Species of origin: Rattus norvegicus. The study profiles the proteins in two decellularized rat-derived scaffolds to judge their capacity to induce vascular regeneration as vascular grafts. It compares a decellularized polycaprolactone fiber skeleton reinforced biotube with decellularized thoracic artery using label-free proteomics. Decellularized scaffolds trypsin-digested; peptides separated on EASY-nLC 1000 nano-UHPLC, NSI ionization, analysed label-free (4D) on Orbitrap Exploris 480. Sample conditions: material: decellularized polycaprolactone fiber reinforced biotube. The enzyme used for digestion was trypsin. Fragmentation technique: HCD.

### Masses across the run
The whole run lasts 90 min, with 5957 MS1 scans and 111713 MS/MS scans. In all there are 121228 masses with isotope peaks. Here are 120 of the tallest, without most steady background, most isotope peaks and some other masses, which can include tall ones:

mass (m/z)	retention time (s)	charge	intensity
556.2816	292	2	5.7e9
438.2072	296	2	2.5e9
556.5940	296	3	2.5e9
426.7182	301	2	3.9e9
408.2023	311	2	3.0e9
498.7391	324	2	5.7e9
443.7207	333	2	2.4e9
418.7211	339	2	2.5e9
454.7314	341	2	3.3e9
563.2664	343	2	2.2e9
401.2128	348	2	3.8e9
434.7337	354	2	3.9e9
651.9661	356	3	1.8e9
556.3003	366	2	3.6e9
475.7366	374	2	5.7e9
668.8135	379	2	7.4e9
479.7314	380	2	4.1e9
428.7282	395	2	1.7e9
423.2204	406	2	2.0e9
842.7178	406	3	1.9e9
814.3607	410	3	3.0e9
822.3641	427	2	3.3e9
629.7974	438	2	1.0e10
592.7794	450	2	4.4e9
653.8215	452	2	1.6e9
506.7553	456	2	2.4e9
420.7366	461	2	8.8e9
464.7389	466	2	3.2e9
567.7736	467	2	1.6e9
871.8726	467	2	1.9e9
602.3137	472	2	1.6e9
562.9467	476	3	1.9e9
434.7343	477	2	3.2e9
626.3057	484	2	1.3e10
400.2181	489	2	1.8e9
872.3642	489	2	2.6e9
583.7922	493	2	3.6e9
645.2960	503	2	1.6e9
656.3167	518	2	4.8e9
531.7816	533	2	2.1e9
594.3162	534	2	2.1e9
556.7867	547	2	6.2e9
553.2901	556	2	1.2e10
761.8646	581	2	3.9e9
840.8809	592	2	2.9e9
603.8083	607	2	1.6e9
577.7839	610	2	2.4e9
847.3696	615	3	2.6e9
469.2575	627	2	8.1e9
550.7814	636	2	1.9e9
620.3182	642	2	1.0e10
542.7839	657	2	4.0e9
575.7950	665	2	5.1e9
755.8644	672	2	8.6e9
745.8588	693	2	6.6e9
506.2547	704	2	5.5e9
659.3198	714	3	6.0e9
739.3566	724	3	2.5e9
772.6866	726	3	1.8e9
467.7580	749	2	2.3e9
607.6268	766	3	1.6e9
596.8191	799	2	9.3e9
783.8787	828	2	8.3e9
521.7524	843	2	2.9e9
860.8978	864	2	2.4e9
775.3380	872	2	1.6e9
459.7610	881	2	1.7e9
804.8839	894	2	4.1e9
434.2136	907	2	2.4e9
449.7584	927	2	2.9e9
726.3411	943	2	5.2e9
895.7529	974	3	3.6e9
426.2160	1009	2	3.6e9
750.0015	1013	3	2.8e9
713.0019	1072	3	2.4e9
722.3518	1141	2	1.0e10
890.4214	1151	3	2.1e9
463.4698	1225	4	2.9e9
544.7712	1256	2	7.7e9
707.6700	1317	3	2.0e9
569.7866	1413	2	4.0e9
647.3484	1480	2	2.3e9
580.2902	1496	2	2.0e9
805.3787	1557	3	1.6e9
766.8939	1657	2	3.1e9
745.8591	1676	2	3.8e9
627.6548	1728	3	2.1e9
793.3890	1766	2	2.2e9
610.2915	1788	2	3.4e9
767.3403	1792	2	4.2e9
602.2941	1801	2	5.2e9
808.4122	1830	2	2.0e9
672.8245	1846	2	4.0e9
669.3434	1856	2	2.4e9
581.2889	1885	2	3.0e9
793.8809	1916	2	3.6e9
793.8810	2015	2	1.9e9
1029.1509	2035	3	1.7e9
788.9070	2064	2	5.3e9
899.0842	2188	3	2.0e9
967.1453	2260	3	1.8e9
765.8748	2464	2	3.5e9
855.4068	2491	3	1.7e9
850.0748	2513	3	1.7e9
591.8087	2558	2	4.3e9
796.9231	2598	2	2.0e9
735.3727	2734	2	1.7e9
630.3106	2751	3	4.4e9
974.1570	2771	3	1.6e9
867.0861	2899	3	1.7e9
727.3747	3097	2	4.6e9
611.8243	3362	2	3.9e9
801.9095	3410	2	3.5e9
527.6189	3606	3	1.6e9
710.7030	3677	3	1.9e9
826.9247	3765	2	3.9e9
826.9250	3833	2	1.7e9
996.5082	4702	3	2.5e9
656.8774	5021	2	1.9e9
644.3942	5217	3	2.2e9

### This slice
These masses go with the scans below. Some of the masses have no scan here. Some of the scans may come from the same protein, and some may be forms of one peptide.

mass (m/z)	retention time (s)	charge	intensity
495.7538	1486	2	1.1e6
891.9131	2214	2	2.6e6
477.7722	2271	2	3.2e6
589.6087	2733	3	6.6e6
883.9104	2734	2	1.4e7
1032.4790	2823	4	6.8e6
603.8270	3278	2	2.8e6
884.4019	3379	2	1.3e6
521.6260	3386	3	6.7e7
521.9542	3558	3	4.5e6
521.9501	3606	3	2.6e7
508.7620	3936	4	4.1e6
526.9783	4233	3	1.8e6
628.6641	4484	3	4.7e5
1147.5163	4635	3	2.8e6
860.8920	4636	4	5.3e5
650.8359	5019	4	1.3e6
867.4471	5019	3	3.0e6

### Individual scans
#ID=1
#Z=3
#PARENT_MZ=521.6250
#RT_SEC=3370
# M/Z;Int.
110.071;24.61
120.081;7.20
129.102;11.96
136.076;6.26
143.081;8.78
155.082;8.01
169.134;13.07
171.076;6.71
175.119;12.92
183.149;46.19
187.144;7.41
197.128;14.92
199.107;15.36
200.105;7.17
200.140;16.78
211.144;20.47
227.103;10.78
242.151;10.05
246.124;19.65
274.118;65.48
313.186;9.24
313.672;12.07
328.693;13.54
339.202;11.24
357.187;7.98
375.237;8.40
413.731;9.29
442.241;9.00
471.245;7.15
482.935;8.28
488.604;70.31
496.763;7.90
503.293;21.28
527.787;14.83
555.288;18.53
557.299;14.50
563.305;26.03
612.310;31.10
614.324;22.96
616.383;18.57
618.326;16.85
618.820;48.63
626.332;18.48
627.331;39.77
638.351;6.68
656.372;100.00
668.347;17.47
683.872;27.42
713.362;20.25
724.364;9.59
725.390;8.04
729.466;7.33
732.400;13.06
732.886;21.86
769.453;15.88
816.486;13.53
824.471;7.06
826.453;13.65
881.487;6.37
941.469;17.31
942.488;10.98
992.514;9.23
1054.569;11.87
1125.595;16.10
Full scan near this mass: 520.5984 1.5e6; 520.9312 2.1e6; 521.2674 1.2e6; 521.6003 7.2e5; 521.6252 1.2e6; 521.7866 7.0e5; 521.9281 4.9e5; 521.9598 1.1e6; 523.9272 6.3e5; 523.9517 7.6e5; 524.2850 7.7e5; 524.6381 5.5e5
Peptide call: VPLQALDLSHNSLR
Reliability: almost certain
Source protein: Monocyte differentiation antigen CD14 (Cd14, Q63691)
Peak assignments: immonium H at 110.071, a2 at 169.134, y1 at 175.119, b2 at 197.128, int(LQA) at 313.186, y5++ at 313.672, int(PLQ) at 339.202, y6++ at 357.187, y3 at 375.237, y7++ at 413.731, y8++ at 471.245, y13+++ at 488.604, y9++ at 527.787, y10++ at 563.305, y11-H2O++ at 618.326, y11-NH3++ at 618.820, y5 at 626.332, y11++ at 627.331, b12++ at 638.351, y12++ at 683.872, y6 at 713.362, y13++ at 732.400, y7 at 826.453, y8 at 941.469, y9 at 1054.569, y10 at 1125.595

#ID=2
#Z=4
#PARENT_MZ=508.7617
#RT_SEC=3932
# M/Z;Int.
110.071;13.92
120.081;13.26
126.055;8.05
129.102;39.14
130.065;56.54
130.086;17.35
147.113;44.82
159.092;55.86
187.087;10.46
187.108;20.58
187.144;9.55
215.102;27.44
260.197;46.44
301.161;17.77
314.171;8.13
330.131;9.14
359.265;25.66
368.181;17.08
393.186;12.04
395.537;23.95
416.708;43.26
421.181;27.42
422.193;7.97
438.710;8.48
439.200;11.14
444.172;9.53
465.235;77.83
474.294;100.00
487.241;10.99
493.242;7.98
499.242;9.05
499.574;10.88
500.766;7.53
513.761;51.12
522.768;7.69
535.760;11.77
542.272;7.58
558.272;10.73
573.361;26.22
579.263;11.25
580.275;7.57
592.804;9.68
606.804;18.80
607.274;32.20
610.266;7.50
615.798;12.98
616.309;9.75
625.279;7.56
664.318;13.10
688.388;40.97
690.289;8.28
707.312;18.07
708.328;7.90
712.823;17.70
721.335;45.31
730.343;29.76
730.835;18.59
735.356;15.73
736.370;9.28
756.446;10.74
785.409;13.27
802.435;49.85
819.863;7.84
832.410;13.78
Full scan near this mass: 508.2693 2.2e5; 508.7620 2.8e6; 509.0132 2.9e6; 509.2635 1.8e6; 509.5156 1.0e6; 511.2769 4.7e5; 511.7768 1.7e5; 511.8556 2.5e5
Peptide call: ETAHWKPPPWNDVDVLK
Reliability: almost certain
Source protein: NADH dehydrogenase [ubiquinone] iron-sulfur protein 2, mitochondrial (Ndufs2, Q641Y2)
Peak assignments: immonium H at 110.071, y1-H2O at 129.102, y1-NH3 at 130.086, y1 at 147.113, immonium W at 159.092, int(DV-CO) at 187.108, int(DV) at 215.102, y2 at 260.197, int(VDV) at 314.171, int(DVD) at 330.131, y3 at 359.265, b6-H2O++ at 368.181, b7-H2O++ at 416.708, b4-H2O at 421.181, b4 at 439.200, int(NDVD) at 444.172, b8-H2O++ at 465.235, y4 at 474.294, b9-H2O++ at 513.761, b9++ at 522.768, y5 at 573.361, b10-H2O++ at 606.804, b5-H2O at 607.274, int(PPWND) at 610.266, b10++ at 615.798, b5 at 625.279, b11-NH3++ at 664.318, y6 at 688.388, int(PPPWND) at 707.312, b12-H2O++ at 721.335, b12++ at 730.343, b6-H2O at 735.356, y7-NH3 at 785.409, y7 at 802.435, b7-H2O at 832.410

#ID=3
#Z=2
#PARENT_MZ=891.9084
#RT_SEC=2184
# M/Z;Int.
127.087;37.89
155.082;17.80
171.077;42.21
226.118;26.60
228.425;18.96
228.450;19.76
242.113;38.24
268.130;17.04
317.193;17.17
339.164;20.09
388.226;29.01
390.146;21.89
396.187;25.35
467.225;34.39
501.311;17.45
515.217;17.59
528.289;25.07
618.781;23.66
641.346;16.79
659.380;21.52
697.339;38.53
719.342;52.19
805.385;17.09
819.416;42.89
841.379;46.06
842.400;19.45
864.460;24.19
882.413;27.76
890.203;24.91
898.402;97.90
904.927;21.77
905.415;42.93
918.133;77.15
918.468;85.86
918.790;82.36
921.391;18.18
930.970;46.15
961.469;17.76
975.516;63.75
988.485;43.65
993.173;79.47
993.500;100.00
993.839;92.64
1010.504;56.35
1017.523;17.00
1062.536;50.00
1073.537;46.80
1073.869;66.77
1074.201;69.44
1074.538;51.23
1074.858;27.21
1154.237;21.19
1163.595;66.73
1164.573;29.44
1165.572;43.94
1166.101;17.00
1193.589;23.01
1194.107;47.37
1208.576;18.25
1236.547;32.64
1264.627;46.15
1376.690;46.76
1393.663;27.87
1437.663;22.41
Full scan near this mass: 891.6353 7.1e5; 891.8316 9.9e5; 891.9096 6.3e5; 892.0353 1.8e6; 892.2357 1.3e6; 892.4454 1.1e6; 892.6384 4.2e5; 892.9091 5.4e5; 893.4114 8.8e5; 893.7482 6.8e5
Peptide call: NAGM[Oxidation]ETTSGVC[Carbamidomethyl]SALAAAR
Reliability: almost certain
Source protein: Monocyte differentiation antigen CD14 (Cd14, Q63691)
Peak assignments: y3 at 317.193, y4 at 388.226, b4 at 390.146, y5 at 501.311, y7 at 659.380, y14++ at 697.339, y8 at 819.416, y9 at 918.468, y10 at 975.516, y11 at 1062.536, y12 at 1163.595, y13 at 1264.627, y14 at 1393.663

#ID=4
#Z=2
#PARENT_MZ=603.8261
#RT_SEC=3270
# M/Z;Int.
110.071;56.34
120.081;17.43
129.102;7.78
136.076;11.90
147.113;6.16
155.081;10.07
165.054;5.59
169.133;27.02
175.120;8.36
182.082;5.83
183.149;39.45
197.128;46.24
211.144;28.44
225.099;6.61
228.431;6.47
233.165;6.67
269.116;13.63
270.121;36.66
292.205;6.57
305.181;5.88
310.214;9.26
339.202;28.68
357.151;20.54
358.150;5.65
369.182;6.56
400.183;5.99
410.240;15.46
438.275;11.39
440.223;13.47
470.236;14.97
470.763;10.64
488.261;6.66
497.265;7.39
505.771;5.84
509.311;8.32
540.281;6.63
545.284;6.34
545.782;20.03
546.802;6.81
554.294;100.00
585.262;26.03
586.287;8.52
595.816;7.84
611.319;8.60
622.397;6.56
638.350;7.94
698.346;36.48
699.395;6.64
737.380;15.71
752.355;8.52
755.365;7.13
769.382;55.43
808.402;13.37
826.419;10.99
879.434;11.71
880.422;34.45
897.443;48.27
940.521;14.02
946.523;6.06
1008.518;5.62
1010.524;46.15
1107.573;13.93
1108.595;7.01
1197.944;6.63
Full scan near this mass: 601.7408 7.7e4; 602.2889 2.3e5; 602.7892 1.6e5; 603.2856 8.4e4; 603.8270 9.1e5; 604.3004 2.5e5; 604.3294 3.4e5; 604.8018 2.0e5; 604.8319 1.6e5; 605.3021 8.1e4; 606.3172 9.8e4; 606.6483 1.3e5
Relative to scan 1, the neutral mass is about 356.22 Da lighter. Recurring here: that scan's b2. Shifted by that mass: that scan's y5 to 270.121 (y2 here), y6 to 357.151 (y3 here), y7 to 470.236 (y4 here), y8 to 585.262 (y5 here), y9 to 698.346 (y6 here).
Peptide call: VPLQALDLSHN
Reliability: almost certain
Source protein: Monocyte differentiation antigen CD14 (Cd14, Q63691)
Peak assignments: immonium H at 110.071, a2 at 169.133, int(PL-CO) at 183.149, b2 at 197.128, int(PL) at 211.144, int(SH) at 225.099, y2 at 270.121, b3-H2O at 292.205, b3 at 310.214, int(PLQ) at 339.202, y3 at 357.151, int(PLQA) at 410.240, b4 at 438.275, y8-H2O++ at 440.223, y4 at 470.236, y9++ at 505.771, b5 at 509.311, y10-H2O++ at 545.284, y10-NH3++ at 545.782, y10++ at 554.294, y5 at 585.262, b6 at 622.397, int(PLQALD) at 638.350, y6 at 698.346, y7-NH3 at 752.355, y7 at 769.382, y8-H2O at 879.434, y8-NH3 at 880.422, y8 at 897.443, y9 at 1010.524, y10 at 1107.573

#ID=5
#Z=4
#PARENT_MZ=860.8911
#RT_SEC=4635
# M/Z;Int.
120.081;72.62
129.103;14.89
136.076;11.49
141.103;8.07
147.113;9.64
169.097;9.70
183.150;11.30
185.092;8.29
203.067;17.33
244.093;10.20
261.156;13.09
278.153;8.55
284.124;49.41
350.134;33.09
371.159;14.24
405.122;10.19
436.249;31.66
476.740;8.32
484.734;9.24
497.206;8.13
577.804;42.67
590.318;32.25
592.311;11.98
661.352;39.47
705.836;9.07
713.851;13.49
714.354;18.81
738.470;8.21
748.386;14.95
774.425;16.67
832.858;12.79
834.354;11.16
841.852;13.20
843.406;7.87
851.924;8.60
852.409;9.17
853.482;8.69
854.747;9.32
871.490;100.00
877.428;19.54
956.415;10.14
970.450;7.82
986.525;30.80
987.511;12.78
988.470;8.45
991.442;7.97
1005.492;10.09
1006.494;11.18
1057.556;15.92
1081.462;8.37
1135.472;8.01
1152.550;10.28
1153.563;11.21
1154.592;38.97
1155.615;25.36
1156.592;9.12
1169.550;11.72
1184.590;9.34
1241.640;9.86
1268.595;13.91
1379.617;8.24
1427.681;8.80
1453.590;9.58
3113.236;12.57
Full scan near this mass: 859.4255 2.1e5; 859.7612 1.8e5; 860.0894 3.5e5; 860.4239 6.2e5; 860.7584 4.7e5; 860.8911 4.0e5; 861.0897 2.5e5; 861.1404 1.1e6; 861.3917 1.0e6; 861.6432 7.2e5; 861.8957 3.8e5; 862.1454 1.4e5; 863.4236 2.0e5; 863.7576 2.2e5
Peptide call: SDFFGPSQEHSAYQTIDSSDSPADPLASLENK
Reliability: highly likely
Source protein: Type-1 angiotensin II receptor-associated protein (Agtrap, Q642A2)
Peak assignments: immonium F at 120.081, y1-H2O at 129.103, immonium Y at 136.076, int(PA-CO) at 141.103, y1 at 147.113, int(PA) at 169.097, int(PS) at 185.092, b2 at 203.067, int(EN) at 244.093, y2 at 261.156, int(PAD) at 284.124, b3 at 350.134, int(DSPA) at 371.159, y8++ at 436.249, b4 at 497.206, y11++ at 577.804, y5 at 590.318, y6 at 661.352, y14-NH3++ at 713.851, y14-NH3++ M+1 at 714.354, y7 at 774.425, b15-H2O++ at 832.858, b15++ at 841.852, y8-H2O at 853.482, y8 at 871.490, y9 at 986.525, y10 at 1057.556, b21-NH3++ at 1135.472, y11 at 1154.592, y12 at 1241.640, b13 at 1453.590

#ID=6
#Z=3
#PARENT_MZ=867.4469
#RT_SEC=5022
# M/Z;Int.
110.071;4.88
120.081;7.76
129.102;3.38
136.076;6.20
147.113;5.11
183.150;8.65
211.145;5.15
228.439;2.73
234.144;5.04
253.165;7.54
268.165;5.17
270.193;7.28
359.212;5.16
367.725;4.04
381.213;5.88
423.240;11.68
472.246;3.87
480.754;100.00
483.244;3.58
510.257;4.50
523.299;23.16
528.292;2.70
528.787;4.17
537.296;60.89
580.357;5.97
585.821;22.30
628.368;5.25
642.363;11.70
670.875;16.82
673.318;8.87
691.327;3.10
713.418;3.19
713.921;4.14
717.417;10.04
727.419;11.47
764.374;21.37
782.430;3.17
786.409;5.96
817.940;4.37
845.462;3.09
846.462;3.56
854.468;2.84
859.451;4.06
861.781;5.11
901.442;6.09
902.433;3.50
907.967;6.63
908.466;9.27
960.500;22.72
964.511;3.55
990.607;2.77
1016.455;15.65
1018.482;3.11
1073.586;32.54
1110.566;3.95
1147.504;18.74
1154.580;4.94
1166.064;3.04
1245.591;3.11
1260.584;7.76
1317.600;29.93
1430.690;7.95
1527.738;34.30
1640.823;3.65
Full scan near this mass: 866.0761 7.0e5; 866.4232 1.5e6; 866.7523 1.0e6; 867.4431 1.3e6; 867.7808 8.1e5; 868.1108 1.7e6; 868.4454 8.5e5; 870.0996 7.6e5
Peptide call: IRPGGVHQDLPLGLMDDIYEFSK
Reliability: almost certain
Source protein: NADH dehydrogenase [ubiquinone] iron-sulfur protein 2, mitochondrial (Ndufs2, Q641Y2)
Peak assignments: immonium H at 110.071, immonium F at 120.081, y1-H2O at 129.102, immonium Y at 136.076, y1 at 147.113, int(LP-CO) at 183.150, int(LP) at 211.145, y2 at 234.144, b2-NH3 at 253.165, int(PLG) at 268.165, b2 at 270.193, b7++ at 359.212, y3 at 381.213, b8++ at 423.240, b9-NH3++ at 472.246, b9++ at 480.754, y4 at 510.257, b10-H2O++ at 528.292, b10-NH3++ at 528.787, b10++ at 537.296, b6 at 580.357, b11++ at 585.821, b12++ at 642.363, b13++ at 670.875, y5 at 673.318, b7 at 717.417, b14++ at 727.419, y13++ at 764.374, y6 at 786.409, b17++ at 907.967, b17++ M+1 at 908.466, b9 at 960.500, b18++ at 964.511, y8 at 1016.455, b10 at 1073.586, b20++ at 1110.566, y9 at 1147.504, y21++ at 1166.064, y10 at 1260.584, y11 at 1317.600, y12 at 1430.690, y13 at 1527.738, y14 at 1640.823

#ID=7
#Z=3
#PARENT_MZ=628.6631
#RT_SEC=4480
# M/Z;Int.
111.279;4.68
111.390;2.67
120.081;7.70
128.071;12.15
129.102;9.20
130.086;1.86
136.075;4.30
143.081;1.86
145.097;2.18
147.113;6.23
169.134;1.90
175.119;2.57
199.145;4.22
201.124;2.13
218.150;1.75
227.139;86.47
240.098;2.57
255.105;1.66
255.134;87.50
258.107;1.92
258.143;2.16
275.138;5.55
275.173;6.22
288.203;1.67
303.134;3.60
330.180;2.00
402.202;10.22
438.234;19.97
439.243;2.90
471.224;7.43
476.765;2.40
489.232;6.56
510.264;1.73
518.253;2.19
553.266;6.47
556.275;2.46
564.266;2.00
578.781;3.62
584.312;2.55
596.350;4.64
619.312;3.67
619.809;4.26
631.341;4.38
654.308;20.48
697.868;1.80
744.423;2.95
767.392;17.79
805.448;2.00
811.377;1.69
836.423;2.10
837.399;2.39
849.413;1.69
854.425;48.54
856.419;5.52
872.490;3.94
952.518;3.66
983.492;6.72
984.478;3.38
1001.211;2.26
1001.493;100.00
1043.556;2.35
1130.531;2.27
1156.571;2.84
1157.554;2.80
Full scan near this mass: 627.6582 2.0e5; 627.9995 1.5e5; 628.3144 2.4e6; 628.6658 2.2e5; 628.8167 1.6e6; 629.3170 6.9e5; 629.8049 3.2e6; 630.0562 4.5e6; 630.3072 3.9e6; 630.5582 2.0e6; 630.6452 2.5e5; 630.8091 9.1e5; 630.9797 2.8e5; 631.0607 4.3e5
Peptide call: EQQAVSQLQQLLENQK
Reliability: highly likely
Source protein: Uveal autoantigen with coiled-coil domains and ankyrin repeats (Uaca, A6J551)
Peak assignments: y1-H2O at 129.102, y1-NH3 at 130.086, y1 at 147.113, b2-H2O at 240.098, b2 at 258.107, y2-NH3 at 258.143, y2 at 275.173, y4 at 518.253, b5 at 556.275, y5 at 631.341, y6 at 744.423, y7 at 872.490

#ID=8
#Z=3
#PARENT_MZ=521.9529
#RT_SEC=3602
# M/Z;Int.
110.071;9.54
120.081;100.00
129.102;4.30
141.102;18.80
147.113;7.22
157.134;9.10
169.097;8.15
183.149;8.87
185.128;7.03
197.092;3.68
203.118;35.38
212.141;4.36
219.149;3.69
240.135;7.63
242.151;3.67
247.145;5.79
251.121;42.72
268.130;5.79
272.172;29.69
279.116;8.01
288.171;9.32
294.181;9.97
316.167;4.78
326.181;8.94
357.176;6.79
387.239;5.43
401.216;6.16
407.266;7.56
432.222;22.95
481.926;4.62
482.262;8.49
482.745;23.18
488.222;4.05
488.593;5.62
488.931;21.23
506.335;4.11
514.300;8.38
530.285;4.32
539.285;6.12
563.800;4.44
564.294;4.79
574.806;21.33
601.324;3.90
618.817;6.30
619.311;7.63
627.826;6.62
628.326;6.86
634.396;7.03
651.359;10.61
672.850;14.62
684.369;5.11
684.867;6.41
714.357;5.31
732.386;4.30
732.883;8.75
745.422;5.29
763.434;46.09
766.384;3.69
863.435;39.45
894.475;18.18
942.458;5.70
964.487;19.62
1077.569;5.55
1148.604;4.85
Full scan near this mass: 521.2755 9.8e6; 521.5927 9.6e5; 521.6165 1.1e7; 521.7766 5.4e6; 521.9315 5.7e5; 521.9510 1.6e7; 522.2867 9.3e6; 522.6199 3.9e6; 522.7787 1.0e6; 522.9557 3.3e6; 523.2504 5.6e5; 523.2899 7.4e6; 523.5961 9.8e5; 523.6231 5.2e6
Relative to scan 1, this peptide measures about 0.98 Da heavier. Moved by the same mass, divided by the ion's charge: scan 1's y6 to 714.357, y8 to 942.458, y10++ to 563.800, y11++ to 627.826, y12++ to 684.369.
Peptide call: VPLQALDLSHN[Deamidated]SLR
Reliability: about even
Source protein: Monocyte differentiation antigen CD14 (Cd14, Q63691), if the peptide is right
Peak assignments: immonium H at 110.071, y13+++ at 488.931, y10++ at 563.800, y11-H2O++ at 618.817, y11-NH3++ at 619.311, y11++ at 627.826, y11++ M+1 at 628.326, y12++ at 684.369, y12++ M+1 at 684.867, y6 at 714.357, y13++ at 732.883, y8 at 942.458

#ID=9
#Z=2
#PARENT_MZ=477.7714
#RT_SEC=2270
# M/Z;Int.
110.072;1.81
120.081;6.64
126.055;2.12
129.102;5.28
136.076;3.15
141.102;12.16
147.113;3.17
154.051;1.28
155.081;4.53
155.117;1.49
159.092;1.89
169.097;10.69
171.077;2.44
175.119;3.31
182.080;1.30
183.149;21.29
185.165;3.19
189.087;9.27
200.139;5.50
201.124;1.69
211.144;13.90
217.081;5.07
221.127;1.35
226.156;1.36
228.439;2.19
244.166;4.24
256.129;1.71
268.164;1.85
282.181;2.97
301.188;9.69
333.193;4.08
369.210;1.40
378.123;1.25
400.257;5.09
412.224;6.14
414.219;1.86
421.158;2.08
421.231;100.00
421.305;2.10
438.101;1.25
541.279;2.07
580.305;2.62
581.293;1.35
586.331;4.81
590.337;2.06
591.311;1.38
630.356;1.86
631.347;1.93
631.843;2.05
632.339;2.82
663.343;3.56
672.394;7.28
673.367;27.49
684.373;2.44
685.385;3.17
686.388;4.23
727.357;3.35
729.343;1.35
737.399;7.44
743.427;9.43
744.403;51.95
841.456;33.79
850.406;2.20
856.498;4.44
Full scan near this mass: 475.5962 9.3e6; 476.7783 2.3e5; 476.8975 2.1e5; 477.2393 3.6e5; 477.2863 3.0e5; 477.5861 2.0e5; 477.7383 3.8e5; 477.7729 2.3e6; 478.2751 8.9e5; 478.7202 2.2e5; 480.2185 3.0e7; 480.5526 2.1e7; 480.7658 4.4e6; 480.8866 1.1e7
Peptide call: LPASWVGPK
Reliability: highly likely
Source protein: Lysosomal membrane ascorbate-dependent ferrireductase CYB561A3 (Cyb561a3, A6I044)
Peak assignments: y1-H2O at 129.102, int(PA-CO) at 141.102, y1 at 147.113, int(GP) at 155.081, immonium W at 159.092, int(PA) at 169.097, a2 at 183.149, b2 at 211.144, y2-H2O at 226.156, y2 at 244.166, int(PAS) at 256.129, b3 at 282.181, y3 at 301.188, b4 at 369.210, y4 at 400.257, y8-H2O++ at 412.224, y8++ at 421.231, int(PASWV) at 541.279, y5 at 586.331, y6 at 673.367, y7 at 744.403, y8 at 841.456

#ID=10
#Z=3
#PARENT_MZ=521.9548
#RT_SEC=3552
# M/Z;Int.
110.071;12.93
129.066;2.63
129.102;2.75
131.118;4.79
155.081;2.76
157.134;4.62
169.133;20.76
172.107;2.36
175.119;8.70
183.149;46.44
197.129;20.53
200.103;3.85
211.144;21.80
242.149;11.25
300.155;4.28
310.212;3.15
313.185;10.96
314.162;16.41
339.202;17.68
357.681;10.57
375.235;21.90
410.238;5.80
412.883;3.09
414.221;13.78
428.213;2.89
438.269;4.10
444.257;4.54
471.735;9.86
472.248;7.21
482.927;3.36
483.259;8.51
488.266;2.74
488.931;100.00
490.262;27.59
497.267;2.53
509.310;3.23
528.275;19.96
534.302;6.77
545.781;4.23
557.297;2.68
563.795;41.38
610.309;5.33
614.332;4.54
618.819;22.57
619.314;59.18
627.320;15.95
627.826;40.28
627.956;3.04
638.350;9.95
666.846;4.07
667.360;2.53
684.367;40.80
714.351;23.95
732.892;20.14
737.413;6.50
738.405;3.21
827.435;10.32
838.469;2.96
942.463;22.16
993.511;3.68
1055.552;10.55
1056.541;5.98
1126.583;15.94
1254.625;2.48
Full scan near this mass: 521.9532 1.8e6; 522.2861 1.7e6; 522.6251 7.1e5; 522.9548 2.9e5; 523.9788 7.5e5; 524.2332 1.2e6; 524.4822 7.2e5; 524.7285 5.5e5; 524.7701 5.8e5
Relative to scan 1, the neutral mass is about 0.99 Da heavier. The peaks in common include that scan's b2, y1 and y3. Shifted by that mass, divided by the ion's charge: scan 1's y5 to 627.320, y5++ to 314.162, y6 to 714.351, y6++ to 357.681, y7 to 827.435.
Peptide call: VPLQALDLSHN[Deamidated]SLR
Reliability: almost certain
Source protein: Monocyte differentiation antigen CD14 (Cd14, Q63691)
Peak assignments: immonium H at 110.071, a2 at 169.133, int(QA-CO) at 172.107, y1 at 175.119, int(PL-CO) at 183.149, b2 at 197.129, int(QA) at 200.103, int(PL) at 211.144, int(LQ) at 242.149, int(ALD) at 300.155, b3 at 310.212, int(LQA) at 313.185, y5++ at 314.162, int(PLQ) at 339.202, y6++ at 357.681, y3 at 375.235, int(PLQA) at 410.238, y7++ at 414.221, int(QALD) at 428.213, b4 at 438.269, y8++ at 471.735, y4-H2O at 472.248, y13+++ at 488.931, y4 at 490.262, b5 at 509.310, y9++ at 528.275, y10++ at 563.795, y11-H2O++ at 618.819, y11-NH3++ at 619.314, y5 at 627.320, y11++ at 627.826, int(PLQALD) at 638.350, y12++ at 684.367, y6 at 714.351, y13++ at 732.892, b7 at 737.413, y7 at 827.435, y8 at 942.463, y9 at 1055.552, y10 at 1126.583

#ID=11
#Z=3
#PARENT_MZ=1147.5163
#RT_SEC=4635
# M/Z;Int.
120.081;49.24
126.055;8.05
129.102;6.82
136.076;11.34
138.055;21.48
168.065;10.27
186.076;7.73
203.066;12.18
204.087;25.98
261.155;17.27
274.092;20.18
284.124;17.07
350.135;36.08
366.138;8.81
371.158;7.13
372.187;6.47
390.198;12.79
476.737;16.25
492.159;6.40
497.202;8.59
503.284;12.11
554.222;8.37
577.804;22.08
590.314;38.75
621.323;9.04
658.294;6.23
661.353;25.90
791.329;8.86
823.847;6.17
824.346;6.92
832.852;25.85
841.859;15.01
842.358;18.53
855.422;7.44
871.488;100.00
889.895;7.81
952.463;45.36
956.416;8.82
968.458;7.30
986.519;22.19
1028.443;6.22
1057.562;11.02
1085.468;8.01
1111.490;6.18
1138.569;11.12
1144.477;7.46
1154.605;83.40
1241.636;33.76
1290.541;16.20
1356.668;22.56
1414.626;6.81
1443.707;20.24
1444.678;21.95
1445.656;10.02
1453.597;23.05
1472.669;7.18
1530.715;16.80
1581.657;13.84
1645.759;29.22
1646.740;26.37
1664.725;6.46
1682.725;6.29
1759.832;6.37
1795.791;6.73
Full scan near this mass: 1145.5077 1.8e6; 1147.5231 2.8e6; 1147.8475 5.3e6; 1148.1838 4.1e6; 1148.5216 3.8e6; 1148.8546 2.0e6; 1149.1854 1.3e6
Same neutral mass as scan 5, at another charge and at about the same time. Shared peaks include that scan's y5, y6, y8, y9, y10, y11, y11++ and y12.
Peptide call: SDFFGPSQEHSAYQTIDSSDSPADPLASLENK
Reliability: almost certain
Source protein: Type-1 angiotensin II receptor-associated protein (Agtrap, Q642A2)
Peak assignments: immonium F at 120.081, y1-H2O at 129.102, immonium Y at 136.076, b2 at 203.066, y2 at 261.155, int(PAD) at 284.124, b3 at 350.135, int(DSPA) at 371.158, y3-H2O at 372.187, y3 at 390.198, b4 at 497.202, y4 at 503.284, b5 at 554.222, y11++ at 577.804, y5 at 590.314, y12++ at 621.323, y6 at 661.353, b14++ at 791.329, b15-H2O++ at 832.852, b15++ at 841.859, b15++ M+1 at 842.358, y8 at 871.488, b16-NH3++ at 889.895, y9 at 986.519, y10 at 1057.562, y11 at 1154.605, y12 at 1241.636, b12 at 1290.541, y13 at 1356.668, y14 at 1443.707, b13 at 1453.597, y28++ at 1472.669, y15 at 1530.715, b14 at 1581.657, y16 at 1645.759, b15 at 1682.725, b16 at 1795.791

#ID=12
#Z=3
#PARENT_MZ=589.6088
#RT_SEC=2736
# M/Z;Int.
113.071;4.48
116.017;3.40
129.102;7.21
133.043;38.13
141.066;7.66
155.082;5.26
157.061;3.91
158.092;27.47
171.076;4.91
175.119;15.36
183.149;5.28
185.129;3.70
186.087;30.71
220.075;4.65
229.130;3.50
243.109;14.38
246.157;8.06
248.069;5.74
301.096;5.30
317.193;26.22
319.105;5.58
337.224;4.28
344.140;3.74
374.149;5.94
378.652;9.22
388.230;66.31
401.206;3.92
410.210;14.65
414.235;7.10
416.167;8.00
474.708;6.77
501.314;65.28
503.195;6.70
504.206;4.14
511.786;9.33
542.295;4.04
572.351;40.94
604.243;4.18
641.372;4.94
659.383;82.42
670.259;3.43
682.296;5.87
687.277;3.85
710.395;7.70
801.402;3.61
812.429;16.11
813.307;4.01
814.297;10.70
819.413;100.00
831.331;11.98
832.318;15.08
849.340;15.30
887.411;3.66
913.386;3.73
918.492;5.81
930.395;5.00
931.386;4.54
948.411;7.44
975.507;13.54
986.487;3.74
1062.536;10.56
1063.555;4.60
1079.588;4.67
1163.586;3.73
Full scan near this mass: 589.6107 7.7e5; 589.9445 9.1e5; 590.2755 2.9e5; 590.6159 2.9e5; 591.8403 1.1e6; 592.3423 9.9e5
Relative to scan 3, this peptide measures about 16.00 Da lighter. Shared peaks include that scan's y3, y4, y5, y7, y8, y10, y11 and y12. Moved by the same mass: that scan's b4 to 374.149.
Peptide call: NAGMETTSGVC[Carbamidomethyl]SALAAAR
Reliability: almost certain
Source protein: Monocyte differentiation antigen CD14 (Cd14, Q63691)
Peak assignments: immonium C(cam) at 133.043, a2 at 158.092, y1 at 175.119, int(AL) at 185.129, b2 at 186.087, int(C[Carbamidomethyl]S-CO) at 220.075, y2-NH3 at 229.130, b3 at 243.109, y2 at 246.157, int(C[Carbamidomethyl]S) at 248.069, int(C[Carbamidomethyl]SA-H2O) at 301.096, y3 at 317.193, int(C[Carbamidomethyl]SA) at 319.105, b4 at 374.149, y4 at 388.230, y8-H2O++ at 401.206, y8++ at 410.210, y5 at 501.314, b5 at 503.195, y6 at 572.351, b6 at 604.243, y7-H2O at 641.372, y7 at 659.383, b7-H2O at 687.277, y8-H2O at 801.402, y8 at 819.413, b9-H2O at 831.331, b9-NH3 at 832.318, b9 at 849.340, b10-H2O at 930.395, b10-NH3 at 931.386, b10 at 948.411, y10 at 975.507, y11 at 1062.536, y12 at 1163.586

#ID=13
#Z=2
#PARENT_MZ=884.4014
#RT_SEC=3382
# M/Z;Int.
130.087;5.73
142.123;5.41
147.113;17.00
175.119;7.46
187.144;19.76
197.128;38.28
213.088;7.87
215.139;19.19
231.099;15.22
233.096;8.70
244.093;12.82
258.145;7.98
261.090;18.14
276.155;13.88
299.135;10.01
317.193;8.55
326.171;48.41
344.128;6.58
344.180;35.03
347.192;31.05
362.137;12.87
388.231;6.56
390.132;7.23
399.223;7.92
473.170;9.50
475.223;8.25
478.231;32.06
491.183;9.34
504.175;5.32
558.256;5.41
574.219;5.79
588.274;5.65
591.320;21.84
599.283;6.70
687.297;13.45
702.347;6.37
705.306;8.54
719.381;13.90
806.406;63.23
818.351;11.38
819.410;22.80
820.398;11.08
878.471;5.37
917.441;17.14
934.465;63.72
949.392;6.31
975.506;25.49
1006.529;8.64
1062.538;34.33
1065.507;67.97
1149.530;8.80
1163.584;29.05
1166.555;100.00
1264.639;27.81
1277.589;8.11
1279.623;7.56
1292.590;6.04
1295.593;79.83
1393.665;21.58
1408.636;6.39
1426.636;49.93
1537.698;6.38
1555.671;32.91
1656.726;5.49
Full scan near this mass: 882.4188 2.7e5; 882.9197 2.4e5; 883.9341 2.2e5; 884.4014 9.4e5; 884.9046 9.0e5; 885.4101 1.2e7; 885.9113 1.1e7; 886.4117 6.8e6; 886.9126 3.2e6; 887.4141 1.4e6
Relative to scan 12, this peptide measures about 0.98 Da heavier. The peaks in common include that scan's y1, y3, y4, y8, y10, y11 and y12. Shifted by that mass: scan 12's b3 to 244.093, b5 to 504.175, b10 to 949.392.
Peptide call: N[Deamidated]AGMETTSGVC[Carbamidomethyl]SALAAAR
Reliability: highly likely
Source protein: Monocyte differentiation antigen CD14 (Cd14, Q63691)
Peak assignments: y1 at 175.119, b3 at 244.093, y3 at 317.193, y4 at 388.231, b5 at 504.175, y8 at 819.410, b10 at 949.392, y10 at 975.506, y11 at 1062.538, y12 at 1163.584, y13 at 1264.639, y14 at 1393.665

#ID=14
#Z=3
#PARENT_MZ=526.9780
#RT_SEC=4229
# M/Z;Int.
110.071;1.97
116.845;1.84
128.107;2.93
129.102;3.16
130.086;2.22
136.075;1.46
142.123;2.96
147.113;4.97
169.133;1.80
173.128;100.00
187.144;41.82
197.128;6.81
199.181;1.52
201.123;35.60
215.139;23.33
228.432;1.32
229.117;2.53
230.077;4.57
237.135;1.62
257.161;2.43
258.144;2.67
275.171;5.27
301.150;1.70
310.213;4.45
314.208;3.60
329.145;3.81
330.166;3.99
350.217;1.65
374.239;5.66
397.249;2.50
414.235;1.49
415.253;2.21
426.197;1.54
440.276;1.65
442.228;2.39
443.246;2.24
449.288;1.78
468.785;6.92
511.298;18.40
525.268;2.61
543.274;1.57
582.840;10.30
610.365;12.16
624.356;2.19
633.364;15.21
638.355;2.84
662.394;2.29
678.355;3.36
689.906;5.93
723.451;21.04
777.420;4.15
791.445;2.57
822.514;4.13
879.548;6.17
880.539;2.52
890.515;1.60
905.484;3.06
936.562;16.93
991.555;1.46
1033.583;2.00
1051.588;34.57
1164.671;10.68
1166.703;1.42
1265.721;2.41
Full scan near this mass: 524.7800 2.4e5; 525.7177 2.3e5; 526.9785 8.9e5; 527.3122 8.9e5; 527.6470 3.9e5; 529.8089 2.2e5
Peptide call: SIITLDGGVLVHVQK
Reliability: almost certain
Source protein: Fatty acid-binding protein, adipocyte (Fabp4, P70623)
Peak assignments: immonium H at 110.071, y1-H2O at 129.102, y1-NH3 at 130.086, y1 at 147.113, a2 at 173.128, int(IT-CO) at 187.144, int(IT-H2O) at 197.128, b2 at 201.123, int(IT) at 215.139, int(LD) at 229.117, int(DGG) at 230.077, int(VH) at 237.135, y2-H2O at 257.161, y2-NH3 at 258.144, y2 at 275.171, b3 at 314.208, int(DGGV) at 329.145, int(TLD) at 330.166, int(LVH) at 350.217, y3 at 374.239, b4-H2O at 397.249, b4 at 415.253, y8++ at 440.276, int(VLVH) at 449.288, y9++ at 468.785, y4 at 511.298, y11++ at 582.840, y5 at 610.365, y12-H2O++ at 624.356, y12++ at 633.364, y13++ at 689.906, y6 at 723.451, y7 at 822.514, y8 at 879.548, y9 at 936.562, y10-H2O at 1033.583, y10 at 1051.588, y11 at 1164.671, y12 at 1265.721

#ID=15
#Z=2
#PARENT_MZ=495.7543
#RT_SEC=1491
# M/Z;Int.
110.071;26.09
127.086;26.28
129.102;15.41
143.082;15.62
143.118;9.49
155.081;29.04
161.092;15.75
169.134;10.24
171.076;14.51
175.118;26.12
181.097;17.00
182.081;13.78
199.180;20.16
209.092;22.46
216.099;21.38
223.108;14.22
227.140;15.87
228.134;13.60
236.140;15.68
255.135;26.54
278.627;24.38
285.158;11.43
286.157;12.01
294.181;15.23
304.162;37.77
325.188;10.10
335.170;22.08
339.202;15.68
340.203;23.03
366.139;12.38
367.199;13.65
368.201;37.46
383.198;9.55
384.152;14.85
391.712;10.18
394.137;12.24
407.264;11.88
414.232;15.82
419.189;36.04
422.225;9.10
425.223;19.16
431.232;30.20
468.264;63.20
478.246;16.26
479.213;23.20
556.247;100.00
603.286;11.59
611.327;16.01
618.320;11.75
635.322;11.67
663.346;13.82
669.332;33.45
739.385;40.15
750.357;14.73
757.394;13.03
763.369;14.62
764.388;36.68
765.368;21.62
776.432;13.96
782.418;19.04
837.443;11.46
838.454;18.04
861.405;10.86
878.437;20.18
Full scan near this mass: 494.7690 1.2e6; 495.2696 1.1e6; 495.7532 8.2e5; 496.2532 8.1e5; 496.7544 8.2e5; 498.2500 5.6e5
Peptide call: [Gln->pyro-Glu]-QPLLHDRE
Reliability: almost certain
Source protein: Lysosomal membrane ascorbate-dependent ferrireductase CYB561A3 (Cyb561a3, A6I044)
Peak assignments: immonium H at 110.071, a2 at 181.097, b2 at 209.092, y4++ at 278.627, a3 at 294.181, y2 at 304.162, y5++ at 335.170, y6-NH3++ at 383.198, y6++ at 391.712, y3 at 419.189, b7++ at 422.225, y7-H2O++ at 431.232, y4 at 556.247, y5 at 669.332, y6 at 782.418

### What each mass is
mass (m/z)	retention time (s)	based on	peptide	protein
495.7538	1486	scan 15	[Gln->pyro-Glu]-QPLLHDRE	Cyb561a3
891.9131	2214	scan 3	NAGM[Oxidation]ETTSGVC[Carbamidomethyl]SALAAAR	Cd14
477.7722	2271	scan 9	LPASWVGPK	Cyb561a3
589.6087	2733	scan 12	NAGMETTSGVC[Carbamidomethyl]SALAAAR	Cd14
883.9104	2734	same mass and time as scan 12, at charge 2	NAGMETTSGVC[Carbamidomethyl]SALAAAR	Cd14
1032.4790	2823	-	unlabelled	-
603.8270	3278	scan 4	VPLQALDLSHN	Cd14
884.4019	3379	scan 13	N[Deamidated]AGMETTSGVC[Carbamidomethyl]SALAAAR	Cd14
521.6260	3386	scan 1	VPLQALDLSHNSLR	Cd14
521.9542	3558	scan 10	VPLQALDLSHN[Deamidated]SLR	Cd14
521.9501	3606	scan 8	VPLQALDLSHN[Deamidated]SLR (uncertain)	Cd14, if the peptide is right
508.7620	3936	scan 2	ETAHWKPPPWNDVDVLK	Ndufs2
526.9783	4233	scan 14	SIITLDGGVLVHVQK	Fabp4
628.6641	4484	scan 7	EQQAVSQLQQLLENQK	Uaca
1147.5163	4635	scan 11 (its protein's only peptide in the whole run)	SDFFGPSQEHSAYQTIDSSDSPADPLASLENK	Agtrap (rests on one peptide)
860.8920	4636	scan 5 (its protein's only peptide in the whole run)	SDFFGPSQEHSAYQTIDSSDSPADPLASLENK	Agtrap (rests on one peptide)
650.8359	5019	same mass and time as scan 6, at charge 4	IRPGGVHQDLPLGLMDDIYEFSK	Ndufs2
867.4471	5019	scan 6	IRPGGVHQDLPLGLMDDIYEFSK	Ndufs2

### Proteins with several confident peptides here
- Scans 1, 3, 4, 10, 12 and 13: 3 peptides of Monocyte differentiation antigen CD14 (Cd14, Q63691). These scans cover residues 233-264 of its 372 residues. Scan 8 may belong here too.
- Scans 2 and 6: 2 peptides of NADH dehydrogenase [ubiquinone] iron-sulfur protein 2, mitochondrial (Ndufs2, Q641Y2). These scans cover residues 57-73 and 227-249 of its 463 residues.
- Scans 9 and 15: 2 peptides of Lysosomal membrane ascorbate-dependent ferrireductase CYB561A3 (Cyb561a3, A6I044). These scans cover residues 104-112 and 271-278 of its 278 residues.